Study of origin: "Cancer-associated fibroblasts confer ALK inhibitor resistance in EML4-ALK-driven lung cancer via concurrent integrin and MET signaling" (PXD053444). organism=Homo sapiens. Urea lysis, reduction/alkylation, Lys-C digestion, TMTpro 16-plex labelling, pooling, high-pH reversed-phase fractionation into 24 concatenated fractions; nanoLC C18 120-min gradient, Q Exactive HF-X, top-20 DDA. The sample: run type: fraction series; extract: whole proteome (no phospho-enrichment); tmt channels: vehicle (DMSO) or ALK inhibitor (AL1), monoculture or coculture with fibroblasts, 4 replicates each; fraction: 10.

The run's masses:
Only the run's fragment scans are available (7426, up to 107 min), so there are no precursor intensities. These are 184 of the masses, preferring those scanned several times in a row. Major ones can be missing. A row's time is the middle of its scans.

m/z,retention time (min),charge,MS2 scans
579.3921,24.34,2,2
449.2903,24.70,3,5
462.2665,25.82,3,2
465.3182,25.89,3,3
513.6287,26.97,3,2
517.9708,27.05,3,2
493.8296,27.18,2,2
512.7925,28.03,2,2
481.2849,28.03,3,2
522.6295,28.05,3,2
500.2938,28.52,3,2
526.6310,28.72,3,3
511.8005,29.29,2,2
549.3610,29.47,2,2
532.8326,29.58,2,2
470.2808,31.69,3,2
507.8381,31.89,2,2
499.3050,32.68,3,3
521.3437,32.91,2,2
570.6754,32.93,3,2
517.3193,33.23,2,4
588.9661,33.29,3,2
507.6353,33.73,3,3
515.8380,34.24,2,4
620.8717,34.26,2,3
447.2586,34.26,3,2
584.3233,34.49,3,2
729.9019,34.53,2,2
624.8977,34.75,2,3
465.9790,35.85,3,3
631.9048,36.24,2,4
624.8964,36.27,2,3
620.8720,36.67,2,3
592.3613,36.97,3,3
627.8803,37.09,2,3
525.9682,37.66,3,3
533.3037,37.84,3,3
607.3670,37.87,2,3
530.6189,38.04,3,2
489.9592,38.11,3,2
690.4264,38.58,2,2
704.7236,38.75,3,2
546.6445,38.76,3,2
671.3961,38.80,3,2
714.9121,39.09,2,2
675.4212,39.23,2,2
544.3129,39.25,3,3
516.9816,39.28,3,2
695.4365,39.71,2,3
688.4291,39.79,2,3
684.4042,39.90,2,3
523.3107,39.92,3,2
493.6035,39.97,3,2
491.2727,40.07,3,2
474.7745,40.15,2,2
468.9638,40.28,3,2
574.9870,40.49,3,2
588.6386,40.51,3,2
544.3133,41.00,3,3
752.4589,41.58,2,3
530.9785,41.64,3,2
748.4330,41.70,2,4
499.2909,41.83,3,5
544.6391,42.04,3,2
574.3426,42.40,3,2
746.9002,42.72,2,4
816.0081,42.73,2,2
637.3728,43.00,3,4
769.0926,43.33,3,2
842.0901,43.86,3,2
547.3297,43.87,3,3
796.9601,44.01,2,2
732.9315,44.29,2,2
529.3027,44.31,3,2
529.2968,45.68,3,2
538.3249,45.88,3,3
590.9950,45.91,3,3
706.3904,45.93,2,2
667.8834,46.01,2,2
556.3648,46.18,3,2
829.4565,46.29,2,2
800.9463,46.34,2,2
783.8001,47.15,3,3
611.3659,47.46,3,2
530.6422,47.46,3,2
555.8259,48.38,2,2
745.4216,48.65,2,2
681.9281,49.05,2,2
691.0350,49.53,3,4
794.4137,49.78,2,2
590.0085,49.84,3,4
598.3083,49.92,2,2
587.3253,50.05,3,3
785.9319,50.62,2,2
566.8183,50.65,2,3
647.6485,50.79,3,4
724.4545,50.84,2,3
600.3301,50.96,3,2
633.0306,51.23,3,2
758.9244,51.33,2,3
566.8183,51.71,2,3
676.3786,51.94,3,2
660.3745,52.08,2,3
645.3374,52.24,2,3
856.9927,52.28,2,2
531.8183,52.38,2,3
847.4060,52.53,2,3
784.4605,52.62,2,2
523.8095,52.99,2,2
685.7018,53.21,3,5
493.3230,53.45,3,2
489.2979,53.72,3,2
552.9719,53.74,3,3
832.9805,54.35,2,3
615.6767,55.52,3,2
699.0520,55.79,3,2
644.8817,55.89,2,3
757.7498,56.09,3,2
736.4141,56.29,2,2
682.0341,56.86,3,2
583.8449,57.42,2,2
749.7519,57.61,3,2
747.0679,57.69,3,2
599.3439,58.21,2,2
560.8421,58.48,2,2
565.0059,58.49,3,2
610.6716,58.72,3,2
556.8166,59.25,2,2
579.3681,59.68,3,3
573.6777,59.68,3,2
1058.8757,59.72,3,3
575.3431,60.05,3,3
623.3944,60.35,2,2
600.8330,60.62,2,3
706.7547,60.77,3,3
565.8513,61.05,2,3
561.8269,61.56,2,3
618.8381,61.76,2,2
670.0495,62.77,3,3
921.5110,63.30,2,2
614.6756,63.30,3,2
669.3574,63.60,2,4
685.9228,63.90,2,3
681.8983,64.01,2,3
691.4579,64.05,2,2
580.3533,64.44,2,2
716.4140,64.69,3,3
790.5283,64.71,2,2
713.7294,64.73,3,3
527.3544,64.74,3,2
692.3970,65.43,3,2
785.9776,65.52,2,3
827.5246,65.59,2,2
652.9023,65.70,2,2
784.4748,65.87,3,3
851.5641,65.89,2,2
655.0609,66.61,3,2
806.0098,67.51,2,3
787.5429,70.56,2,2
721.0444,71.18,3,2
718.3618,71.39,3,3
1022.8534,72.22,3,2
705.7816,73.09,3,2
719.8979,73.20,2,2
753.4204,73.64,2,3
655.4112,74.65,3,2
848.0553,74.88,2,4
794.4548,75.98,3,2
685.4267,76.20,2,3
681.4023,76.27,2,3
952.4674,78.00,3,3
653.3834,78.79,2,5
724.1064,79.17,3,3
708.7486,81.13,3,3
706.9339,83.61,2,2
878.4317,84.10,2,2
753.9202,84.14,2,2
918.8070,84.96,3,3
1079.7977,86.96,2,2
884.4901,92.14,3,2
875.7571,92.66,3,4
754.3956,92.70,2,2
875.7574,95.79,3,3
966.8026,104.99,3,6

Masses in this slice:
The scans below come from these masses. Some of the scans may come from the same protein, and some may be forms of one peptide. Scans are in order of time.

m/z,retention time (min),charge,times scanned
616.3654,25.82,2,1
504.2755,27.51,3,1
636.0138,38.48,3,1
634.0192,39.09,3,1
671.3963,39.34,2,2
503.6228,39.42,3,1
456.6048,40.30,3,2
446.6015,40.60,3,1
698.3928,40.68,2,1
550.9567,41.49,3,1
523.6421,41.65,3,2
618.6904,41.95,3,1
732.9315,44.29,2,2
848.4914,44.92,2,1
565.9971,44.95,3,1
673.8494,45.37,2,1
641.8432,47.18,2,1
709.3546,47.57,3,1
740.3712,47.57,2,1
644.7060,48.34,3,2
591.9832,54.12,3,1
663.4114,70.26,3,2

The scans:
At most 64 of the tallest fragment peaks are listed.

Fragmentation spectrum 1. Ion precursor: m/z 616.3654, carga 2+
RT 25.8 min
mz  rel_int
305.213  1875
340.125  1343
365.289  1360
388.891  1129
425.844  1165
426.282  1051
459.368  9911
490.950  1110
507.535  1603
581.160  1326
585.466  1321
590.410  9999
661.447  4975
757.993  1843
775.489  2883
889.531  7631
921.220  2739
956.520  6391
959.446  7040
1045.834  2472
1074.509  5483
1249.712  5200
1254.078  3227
Sequence: none found

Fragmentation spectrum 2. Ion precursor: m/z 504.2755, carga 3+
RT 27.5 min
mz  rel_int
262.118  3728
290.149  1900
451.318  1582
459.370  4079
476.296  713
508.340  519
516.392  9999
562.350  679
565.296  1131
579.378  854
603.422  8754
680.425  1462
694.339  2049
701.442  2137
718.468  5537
Sequence: (+304.21)-MEEHTQK(+304.21), probability 95%
Protein: Serine/threonine-protein kinase 10 (STK10, O94804)
Annotation:
| m/z | ion |
|---|---|
| 451.318 | y1 |
| 562.350 | y2-NH3 |
| 565.296 | b2 |
| 579.378 | y2 |
| 680.425 | y3 |
| 694.339 | b3 |

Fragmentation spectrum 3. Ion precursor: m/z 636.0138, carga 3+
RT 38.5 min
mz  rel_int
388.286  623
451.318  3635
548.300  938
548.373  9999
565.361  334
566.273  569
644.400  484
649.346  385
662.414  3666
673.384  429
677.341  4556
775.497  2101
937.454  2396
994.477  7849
Sequence: (+304.21)-NEEPYGHLNPK(+304.21), probability 99%
Protein: Phosphatidylinositol 4-kinase type 2-alpha (PI4K2A, Q9BTU6)
Annotation:
| m/z | ion |
|---|---|
| 451.318 | y1 |
| 548.300 | b2 |
| 548.373 | y2 |
| 566.273 | b7²⁺ |
| 644.400 | y3-H2O |
| 649.346 | a3 |
| 662.414 | y3 |
| 677.341 | b3 |
| 775.497 | y4 |
| 937.454 | b5 |
| 994.477 | b6 |

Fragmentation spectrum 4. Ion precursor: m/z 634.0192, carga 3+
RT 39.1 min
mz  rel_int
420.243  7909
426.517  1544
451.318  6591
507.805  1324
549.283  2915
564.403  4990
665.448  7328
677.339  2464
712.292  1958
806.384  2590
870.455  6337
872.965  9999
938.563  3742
Sequence: (+304.21)-DEQERC(+57.02)ITIK(+304.21), probability 99%
Protein: Elongation factor 2 (EEF2, P13639)
Annotation:
| m/z | ion |
|---|---|
| 420.243 | b1 |
| 451.318 | y1 |
| 549.283 | b2 |
| 564.403 | y2 |
| 665.448 | y3 |
| 677.339 | b3 |
| 806.384 | b4 |
| 938.563 | y5 |

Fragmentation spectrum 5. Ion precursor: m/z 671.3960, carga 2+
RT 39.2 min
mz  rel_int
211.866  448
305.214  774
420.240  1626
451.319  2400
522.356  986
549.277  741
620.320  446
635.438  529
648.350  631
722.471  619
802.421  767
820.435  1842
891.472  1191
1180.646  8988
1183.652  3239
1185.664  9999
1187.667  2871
Sequence: (+304.21)-DEASLAK(+304.21), probability 99%
Protein: Unconventional myosin-XVIIIa (MYO18A, Q92614)
Annotation:
| m/z | ion |
|---|---|
| 305.214 | intact tag |
| 420.240 | b1 |
| 451.319 | y1 |
| 522.356 | y2 |
| 549.277 | b2 |
| 620.320 | b3 |
| 635.438 | y3 |
| 722.471 | y4 |
| 802.421 | b5-H2O |
| 820.435 | b5 |
| 891.472 | b6 |

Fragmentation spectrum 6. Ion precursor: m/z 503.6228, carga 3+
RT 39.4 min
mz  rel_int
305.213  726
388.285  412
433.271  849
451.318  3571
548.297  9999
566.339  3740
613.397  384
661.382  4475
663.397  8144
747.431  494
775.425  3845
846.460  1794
Sequence: (+304.21)-GADINAPDK(+304.21), probability 99%
Protein: Myotrophin (MTPN, P58546)
Annotation:
| m/z | ion |
|---|---|
| 305.213 | intact tag |
| 433.271 | b2 |
| 451.318 | y1 |
| 548.297 | b3 |
| 566.339 | y2 |
| 661.382 | b4 |
| 663.397 | y3 |
| 747.431 | a5 |
| 775.425 | b5 |
| 846.460 | b6 |

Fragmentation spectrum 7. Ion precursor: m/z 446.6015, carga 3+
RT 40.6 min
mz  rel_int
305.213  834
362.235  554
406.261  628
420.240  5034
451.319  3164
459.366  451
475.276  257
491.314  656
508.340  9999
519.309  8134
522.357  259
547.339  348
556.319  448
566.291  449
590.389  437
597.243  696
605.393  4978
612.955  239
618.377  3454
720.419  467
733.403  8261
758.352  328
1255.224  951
Sequence: (+304.21)-DVVDPGK(+304.21), probability 99%
Protein: Filamin-C (FLNC, Q14315)
Annotation:
| m/z | ion |
|---|---|
| 305.213 | intact tag |
| 420.240 | b1 |
| 451.319 | y1 |
| 491.314 | a2 |
| 508.340 | y2 |
| 519.309 | b2 |
| 605.393 | y3 |
| 618.377 | b3 |
| 720.419 | y4 |
| 733.403 | b4 |

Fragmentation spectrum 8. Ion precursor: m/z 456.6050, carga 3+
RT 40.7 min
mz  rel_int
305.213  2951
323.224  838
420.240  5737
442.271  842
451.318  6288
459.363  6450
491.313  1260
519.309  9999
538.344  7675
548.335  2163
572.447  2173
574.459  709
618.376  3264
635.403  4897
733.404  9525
Sequence: (+304.21)-DVVDPSK(+304.21), probability 99%
Protein: Filamin-B (FLNB, O75369)
Annotation:
| m/z | ion |
|---|---|
| 305.213 | intact tag |
| 420.240 | b1 |
| 451.318 | y1 |
| 491.313 | a2 |
| 519.309 | b2 |
| 618.376 | b3 |
| 635.403 | y3 |
| 733.404 | b4 |

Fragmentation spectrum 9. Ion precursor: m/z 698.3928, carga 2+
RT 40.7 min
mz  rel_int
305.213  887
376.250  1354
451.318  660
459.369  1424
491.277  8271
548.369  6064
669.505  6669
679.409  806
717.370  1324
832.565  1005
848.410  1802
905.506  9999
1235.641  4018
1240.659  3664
Sequence: (+304.21)-ADPEMPK(+304.21), probability 99%
Protein: T-box transcription factor TBX3 (TBX3, O15119) (or a close relative)
Annotation:
| m/z | ion |
|---|---|
| 305.213 | intact tag |
| 376.250 | b1 |
| 451.318 | y1 |
| 491.277 | b2 |
| 548.369 | y2 |
| 679.409 | y3 |
| 717.370 | b4 |
| 848.410 | b5 |
| 905.506 | y5 |

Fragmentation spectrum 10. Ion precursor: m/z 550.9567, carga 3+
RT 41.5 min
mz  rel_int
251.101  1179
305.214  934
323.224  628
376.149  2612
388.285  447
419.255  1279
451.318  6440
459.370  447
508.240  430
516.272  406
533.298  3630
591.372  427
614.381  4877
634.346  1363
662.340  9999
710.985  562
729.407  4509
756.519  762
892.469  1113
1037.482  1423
Sequence: (+304.21)-NNEPYDYK(+304.21), probability 99%
Protein: Kynurenine--oxoglutarate transaminase 3 (KYAT3, Q6YP21)
Annotation:
| m/z | ion |
|---|---|
| 305.214 | intact tag |
| 376.149 | internal-PYD |
| 419.255 | b1 |
| 451.318 | y1 |
| 516.272 | b2-NH3 |
| 533.298 | b2 |
| 614.381 | y2 |
| 634.346 | a3 |
| 662.340 | b3 |
| 729.407 | y3 |
| 892.469 | y4 |
| 1037.482 | b6 |

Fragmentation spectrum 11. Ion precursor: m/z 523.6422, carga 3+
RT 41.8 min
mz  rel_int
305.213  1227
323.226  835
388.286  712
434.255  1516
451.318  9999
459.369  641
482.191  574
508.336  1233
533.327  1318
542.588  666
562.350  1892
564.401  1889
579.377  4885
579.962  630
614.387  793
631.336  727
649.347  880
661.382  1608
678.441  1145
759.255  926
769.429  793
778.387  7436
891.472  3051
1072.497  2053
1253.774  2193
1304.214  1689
Sequence: (+304.21)-ENTELVQK(+304.21), probability 99%
Protein: Transport and Golgi organization protein 1 homolog (MIA3, Q5JRA6)
Annotation:
| m/z | ion |
|---|---|
| 305.213 | intact tag |
| 434.255 | b1 |
| 451.318 | y1 |
| 562.350 | y2-NH3 |
| 579.377 | y2 |
| 631.336 | b3-H2O |
| 649.347 | b3 |
| 678.441 | y3 |
| 778.387 | b4 |
| 891.472 | b5 |

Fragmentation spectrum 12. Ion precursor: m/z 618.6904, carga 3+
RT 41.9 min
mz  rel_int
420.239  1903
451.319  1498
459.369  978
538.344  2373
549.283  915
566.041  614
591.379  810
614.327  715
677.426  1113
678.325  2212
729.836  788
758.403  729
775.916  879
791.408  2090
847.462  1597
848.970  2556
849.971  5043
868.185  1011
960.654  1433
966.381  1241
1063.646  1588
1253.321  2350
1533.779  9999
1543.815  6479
Sequence: (+304.21)-DEEIQQLRSK(+304.21), probability 99%
Protein: Unconventional myosin-XVIIIa (MYO18A, Q92614)
Annotation:
| m/z | ion |
|---|---|
| 420.239 | b1 |
| 451.319 | y1 |
| 549.283 | b2 |
| 677.426 | y3-NH3 |
| 678.325 | b3 |
| 791.408 | b4 |
| 1063.646 | y6 |

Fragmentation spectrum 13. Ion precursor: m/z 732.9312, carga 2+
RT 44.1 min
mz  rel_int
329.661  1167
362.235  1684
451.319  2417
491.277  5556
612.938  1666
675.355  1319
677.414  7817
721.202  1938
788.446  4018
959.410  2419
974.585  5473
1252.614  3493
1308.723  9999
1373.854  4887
Sequence: (+304.21)-GEPSLPEK(+304.21), probability 98%
Protein: Tyrosine-protein phosphatase non-receptor type 1 (PTPN1, P18031)
Annotation:
| m/z | ion |
|---|---|
| 362.235 | b1 |
| 451.319 | y1 |
| 491.277 | b2 |
| 677.414 | y3 |
| 788.446 | b5 |
| 974.585 | y6 |

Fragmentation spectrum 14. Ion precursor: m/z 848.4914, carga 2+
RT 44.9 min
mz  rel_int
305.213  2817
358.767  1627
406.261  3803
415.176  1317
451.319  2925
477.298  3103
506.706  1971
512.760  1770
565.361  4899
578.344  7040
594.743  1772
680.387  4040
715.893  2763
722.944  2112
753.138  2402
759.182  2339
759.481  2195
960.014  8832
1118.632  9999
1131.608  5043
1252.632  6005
Sequence: (+304.21)-TATPEIVDNK(+304.21), probability 99%
Protein: Filamin-B (FLNB, O75369)
Annotation:
| m/z | ion |
|---|---|
| 305.213 | intact tag |
| 406.261 | b1 |
| 451.319 | y1 |
| 477.298 | b2 |
| 565.361 | y2 |
| 578.344 | b3 |
| 680.387 | y3 |
| 1118.632 | y7 |
| 1131.608 | b8 |

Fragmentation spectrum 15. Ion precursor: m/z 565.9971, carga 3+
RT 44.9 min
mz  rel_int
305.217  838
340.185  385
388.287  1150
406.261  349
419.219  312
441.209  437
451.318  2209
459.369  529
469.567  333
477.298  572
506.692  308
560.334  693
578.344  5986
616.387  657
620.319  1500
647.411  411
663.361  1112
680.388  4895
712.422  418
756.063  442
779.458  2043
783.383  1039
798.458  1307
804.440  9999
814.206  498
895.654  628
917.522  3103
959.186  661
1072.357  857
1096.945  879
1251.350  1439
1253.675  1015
Same neutral mass as scan 14, at another charge and at about the same time. Recurring here: scan 14's b1, b2, b3, y1 and y3.
Sequence: (+304.21)-TATPEIVDNK(+304.21), probability 99%
Protein: Filamin-B (FLNB, O75369)
Annotation:
| m/z | ion |
|---|---|
| 340.185 | internal-PEI |
| 406.261 | b1 |
| 451.318 | y1 |
| 477.298 | b2 |
| 560.334 | b3-H2O |
| 578.344 | b3 |
| 663.361 | y3-NH3 |
| 680.388 | y3 |
| 779.458 | y4 |
| 804.440 | b5 |
| 917.522 | b6 |

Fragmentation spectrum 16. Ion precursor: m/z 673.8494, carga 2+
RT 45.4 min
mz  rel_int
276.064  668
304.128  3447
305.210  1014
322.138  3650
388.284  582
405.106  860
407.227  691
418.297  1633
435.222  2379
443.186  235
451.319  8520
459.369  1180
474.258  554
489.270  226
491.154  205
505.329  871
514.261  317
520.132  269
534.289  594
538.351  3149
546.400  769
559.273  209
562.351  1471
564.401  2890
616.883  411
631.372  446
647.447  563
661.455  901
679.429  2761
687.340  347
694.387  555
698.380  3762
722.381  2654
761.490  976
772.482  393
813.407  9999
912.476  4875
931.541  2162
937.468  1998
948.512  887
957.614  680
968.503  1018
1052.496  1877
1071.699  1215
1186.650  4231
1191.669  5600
Sequence: SSFLVDC(+57.02)SK(+304.21), probability 99%
Protein: Filamin-B (FLNB, O75369)
Annotation:
| m/z | ion |
|---|---|
| 276.064 | internal-DC(+57.02) |
| 304.128 | b3-H2O |
| 322.138 | b3 |
| 407.227 | a4 |
| 435.222 | b4 |
| 451.319 | y1 |
| 534.289 | b5 |
| 538.351 | y2 |
| 698.380 | y3 |
| 813.407 | y4 |
| 912.476 | y5 |

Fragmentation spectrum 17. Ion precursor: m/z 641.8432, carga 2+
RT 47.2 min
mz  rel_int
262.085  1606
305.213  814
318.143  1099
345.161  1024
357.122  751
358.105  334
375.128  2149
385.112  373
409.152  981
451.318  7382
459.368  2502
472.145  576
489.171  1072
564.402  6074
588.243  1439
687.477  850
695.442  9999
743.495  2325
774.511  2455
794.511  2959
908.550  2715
Sequence: NEMNVMLK(+304.21), probability 99%
Protein: Inositol monophosphatase 1 (IMPA1, P29218)
Annotation:
| m/z | ion |
|---|---|
| 305.213 | intact tag |
| 357.122 | b3-H2O |
| 358.105 | b3-NH3 |
| 375.128 | b3 |
| 451.318 | y1 |
| 472.145 | b4-NH3 |
| 489.171 | b4 |
| 564.402 | y2 |
| 588.243 | b5 |
| 695.442 | y3 |
| 794.511 | y4 |
| 908.550 | y5 |

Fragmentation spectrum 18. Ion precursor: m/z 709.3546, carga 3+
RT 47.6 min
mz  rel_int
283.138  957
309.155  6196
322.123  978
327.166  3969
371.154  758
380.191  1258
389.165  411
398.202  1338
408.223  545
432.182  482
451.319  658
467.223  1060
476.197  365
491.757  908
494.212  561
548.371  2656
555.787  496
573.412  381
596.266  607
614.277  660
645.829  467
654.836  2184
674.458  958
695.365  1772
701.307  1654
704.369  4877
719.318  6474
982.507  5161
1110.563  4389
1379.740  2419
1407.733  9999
Sequence: (+304.21)-RFC(+57.02)VDQPTVPQTASES, probability 90%
Protein: B-cell CLL/lymphoma 7 protein family member B (BCL7B, Q9BQE9)
Annotation:
| m/z | ion |
|---|---|
| 309.155 | internal-QPT-H2O |
| 322.123 | y3 |
| 327.166 | internal-QPT |
| 389.165 | internal-TASE |
| 398.202 | internal-PQTA |
| 476.197 | y5-H2O |
| 491.757 | b5²⁺ |
| 494.212 | y5 |
| 555.787 | b6²⁺ |
| 614.277 | internal-PQTASE |
| 645.829 | b8-H2O²⁺ |
| 654.836 | b8²⁺ |
| 695.365 | b9-H2O²⁺ |
| 701.307 | y7-H2O |
| 704.369 | b9²⁺ |
| 719.318 | y7 |
| 982.507 | b5 |
| 1110.563 | b6 |
| 1379.740 | a9 |
| 1407.733 | b9 |

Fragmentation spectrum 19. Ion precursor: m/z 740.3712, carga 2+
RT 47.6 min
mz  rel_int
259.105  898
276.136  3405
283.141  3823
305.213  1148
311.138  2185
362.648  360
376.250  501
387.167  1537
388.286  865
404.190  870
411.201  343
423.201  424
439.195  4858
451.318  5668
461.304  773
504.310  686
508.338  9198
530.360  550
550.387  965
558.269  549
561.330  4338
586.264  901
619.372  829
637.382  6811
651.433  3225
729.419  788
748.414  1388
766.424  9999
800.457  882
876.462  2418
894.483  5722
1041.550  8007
Sequence: YFQFQEEGK(+304.21), probability 99%
Protein: Actin-related protein 2/3 complex subunit 2 (ARPC2, O15144)
Annotation:
| m/z | ion |
|---|---|
| 283.141 | a2 |
| 305.213 | intact tag |
| 311.138 | b2 |
| 404.190 | internal-QFQ |
| 411.201 | a3 |
| 423.201 | internal-FQF |
| 439.195 | b3 |
| 451.318 | y1 |
| 508.338 | y2 |
| 558.269 | a4 |
| 586.264 | b4 |
| 619.372 | y3-H2O |
| 637.382 | y3 |
| 748.414 | y4-H2O |
| 766.424 | y4 |
| 894.483 | y5 |
| 1041.550 | y6 |

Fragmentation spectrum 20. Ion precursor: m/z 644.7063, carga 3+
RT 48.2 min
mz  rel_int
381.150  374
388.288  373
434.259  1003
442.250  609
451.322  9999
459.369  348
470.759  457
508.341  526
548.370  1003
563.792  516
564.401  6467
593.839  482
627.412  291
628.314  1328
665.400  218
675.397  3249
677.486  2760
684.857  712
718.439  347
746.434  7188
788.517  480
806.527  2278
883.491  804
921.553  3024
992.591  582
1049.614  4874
Sequence: (+304.21)-ELQAHGADELLK(+304.21), probability 99%
Protein: Actin-related protein 2/3 complex subunit 2 (ARPC2, O15144)
Annotation:
| m/z | ion |
|---|---|
| 381.150 | internal-HGAD |
| 434.259 | b1 |
| 442.250 | b5²⁺ |
| 451.322 | y1 |
| 470.759 | b6²⁺ |
| 563.792 | b8²⁺ |
| 564.401 | y2 |
| 593.839 | y8²⁺ |
| 628.314 | b9²⁺ |
| 675.397 | b3 |
| 677.486 | y3 |
| 684.857 | b10²⁺ |
| 718.439 | a4 |
| 746.434 | b4 |
| 788.517 | y4-H2O |
| 806.527 | y4 |
| 883.491 | b5 |
| 921.553 | y5 |
| 992.591 | y6 |
| 1049.614 | y7 |

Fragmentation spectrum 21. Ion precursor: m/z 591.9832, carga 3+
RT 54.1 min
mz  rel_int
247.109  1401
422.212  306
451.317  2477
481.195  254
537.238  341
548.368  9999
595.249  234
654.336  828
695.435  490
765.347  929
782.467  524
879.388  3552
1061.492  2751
Sequence: NGIHDLDNISFPK(+304.21), probability 99%
Protein: Proteasome subunit beta type-2 (PSMB2, P49721)
Annotation:
| m/z | ion |
|---|---|
| 422.212 | b4 |
| 451.317 | y1 |
| 537.238 | b5 |
| 548.368 | y2 |
| 695.435 | y3 |
| 765.347 | b7 |
| 782.467 | y4 |
| 879.388 | b8 |
| 1061.492 | b10-H2O |

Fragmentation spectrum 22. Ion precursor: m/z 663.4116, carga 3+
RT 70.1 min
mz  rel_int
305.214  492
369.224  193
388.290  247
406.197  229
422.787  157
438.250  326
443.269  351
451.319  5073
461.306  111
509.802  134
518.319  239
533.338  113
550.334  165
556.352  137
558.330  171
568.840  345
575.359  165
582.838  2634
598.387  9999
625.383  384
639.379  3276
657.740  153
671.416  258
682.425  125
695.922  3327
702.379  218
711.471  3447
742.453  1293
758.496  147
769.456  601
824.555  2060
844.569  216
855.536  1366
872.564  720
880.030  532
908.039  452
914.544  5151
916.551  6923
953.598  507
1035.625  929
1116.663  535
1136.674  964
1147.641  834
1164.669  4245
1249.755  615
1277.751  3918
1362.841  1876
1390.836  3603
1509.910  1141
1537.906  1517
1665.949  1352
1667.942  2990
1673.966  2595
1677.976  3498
Sequence: (+304.21)-NRIAIYELLFK(+304.21), probability 99%
Protein: Small ribosomal subunit protein eS10 (RPS10, P46783)
Annotation:
| m/z | ion |
|---|---|
| 305.214 | intact tag |
| 406.197 | internal-IYE |
| 451.319 | y1 |
| 509.802 | b6-NH3²⁺ |
| 518.319 | b6²⁺ |
| 558.330 | b2-NH3 |
| 575.359 | b2 |
| 582.838 | b7²⁺ |
| 598.387 | y2 |
| 639.379 | b8²⁺ |
| 657.740 | prec-NH3³⁺ |
| 671.416 | b3-NH3 |
| 695.922 | b9²⁺ |
| 711.471 | y3 |
| 742.453 | b4-NH3 |
| 769.456 | b10²⁺ |
| 824.555 | y4 |
| 844.569 | a5 |
| 855.536 | b5-NH3 |
| 872.564 | b5 |
| 953.598 | y5 |
| 1035.625 | b6 |
| 1116.663 | y6 |
| 1136.674 | a7 |
| 1147.641 | b7-NH3 |
| 1164.669 | b7 |
| 1249.755 | a8 |
| 1277.751 | b8 |
| 1362.841 | a9 |
| 1390.836 | b9 |
| 1509.910 | a10 |
| 1537.906 | b10 |

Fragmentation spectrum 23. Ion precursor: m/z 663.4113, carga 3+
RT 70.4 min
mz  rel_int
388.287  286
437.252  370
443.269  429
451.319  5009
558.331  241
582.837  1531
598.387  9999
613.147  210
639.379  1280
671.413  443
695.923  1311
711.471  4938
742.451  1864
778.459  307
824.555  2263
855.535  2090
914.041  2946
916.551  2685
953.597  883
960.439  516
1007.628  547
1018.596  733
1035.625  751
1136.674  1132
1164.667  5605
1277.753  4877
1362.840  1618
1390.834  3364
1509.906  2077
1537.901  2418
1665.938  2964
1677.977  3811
Same precursor as scan 22 and at about the same time. The peaks in common include that scan's b9, b9²⁺, b10, y1, y2, y3, y4 and y5.
Sequence: (+304.21)-NRIAIYELLFK(+304.21), probability 99%
Protein: Small ribosomal subunit protein eS10 (RPS10, P46783)
Annotation:
| m/z | ion |
|---|---|
| 451.319 | y1 |
| 558.331 | b2-NH3 |
| 582.837 | b7²⁺ |
| 598.387 | y2 |
| 639.379 | b8²⁺ |
| 671.413 | b3-NH3 |
| 695.923 | b9²⁺ |
| 711.471 | y3 |
| 742.451 | b4-NH3 |
| 824.555 | y4 |
| 855.535 | b5-NH3 |
| 953.597 | y5 |
| 1007.628 | a6 |
| 1018.596 | b6-NH3 |
| 1035.625 | b6 |
| 1136.674 | a7 |
| 1164.667 | b7 |
| 1277.753 | b8 |
| 1362.840 | a9 |
| 1390.834 | b9 |
| 1509.906 | a10 |
| 1537.901 | b10 |

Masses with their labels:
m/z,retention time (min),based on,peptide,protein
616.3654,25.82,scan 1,not assigned,-
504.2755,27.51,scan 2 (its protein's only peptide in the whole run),(+304.21)-MEEHTQK(+304.21),STK10 (rests on one peptide)
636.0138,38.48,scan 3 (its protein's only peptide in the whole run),(+304.21)-NEEPYGHLNPK(+304.21),PI4K2A (rests on one peptide)
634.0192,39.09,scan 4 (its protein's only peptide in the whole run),(+304.21)-DEQERC(+57.02)ITIK(+304.21),EEF2 (rests on one peptide)
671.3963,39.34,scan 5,(+304.21)-DEASLAK(+304.21),MYO18A
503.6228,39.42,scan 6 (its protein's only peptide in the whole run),(+304.21)-GADINAPDK(+304.21),MTPN (rests on one peptide)
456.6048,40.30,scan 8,(+304.21)-DVVDPSK(+304.21),FLNB
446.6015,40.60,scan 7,(+304.21)-DVVDPGK(+304.21),FLNC
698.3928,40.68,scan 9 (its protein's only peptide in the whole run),(+304.21)-ADPEMPK(+304.21),TBX3 (or a close relative) (rests on one peptide)
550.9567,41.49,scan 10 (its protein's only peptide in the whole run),(+304.21)-NNEPYDYK(+304.21),KYAT3 (rests on one peptide)
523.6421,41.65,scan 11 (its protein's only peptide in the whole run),(+304.21)-ENTELVQK(+304.21),MIA3 (rests on one peptide)
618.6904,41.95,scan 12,(+304.21)-DEEIQQLRSK(+304.21),MYO18A
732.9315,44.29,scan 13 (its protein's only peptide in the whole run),(+304.21)-GEPSLPEK(+304.21),PTPN1 (rests on one peptide)
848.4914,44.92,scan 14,(+304.21)-TATPEIVDNK(+304.21),FLNB
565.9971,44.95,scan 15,(+304.21)-TATPEIVDNK(+304.21),FLNB
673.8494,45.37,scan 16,SSFLVDC(+57.02)SK(+304.21),FLNB
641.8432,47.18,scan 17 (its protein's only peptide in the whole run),NEMNVMLK(+304.21),IMPA1 (rests on one peptide)
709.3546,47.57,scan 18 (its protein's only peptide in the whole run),(+304.21)-RFC(+57.02)VDQPTVPQTASES,BCL7B (rests on one peptide)
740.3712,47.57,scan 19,YFQFQEEGK(+304.21),ARPC2
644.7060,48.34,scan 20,(+304.21)-ELQAHGADELLK(+304.21),ARPC2
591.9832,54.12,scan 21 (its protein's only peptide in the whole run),NGIHDLDNISFPK(+304.21),PSMB2 (rests on one peptide)
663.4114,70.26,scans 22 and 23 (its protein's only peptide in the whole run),(+304.21)-NRIAIYELLFK(+304.21),RPS10 (rests on one peptide)

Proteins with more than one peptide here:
- Scans 5 and 12: 2 peptides of Unconventional myosin-XVIIIa (MYO18A, Q92614). These scans cover residues 1260-1269 and 1533-1539 of its 2054 residues.
- Scans 8, 14, 15 and 16: 3 peptides of Filamin-B (FLNB, O75369). These scans cover residues 1417-1423, 1771-1780 and 2531-2539 of its 2602 residues.
- Scans 19 and 20: 2 peptides of Actin-related protein 2/3 complex subunit 2 (ARPC2, O15144). These scans cover residues 66-77 and 128-136 of its 300 residues.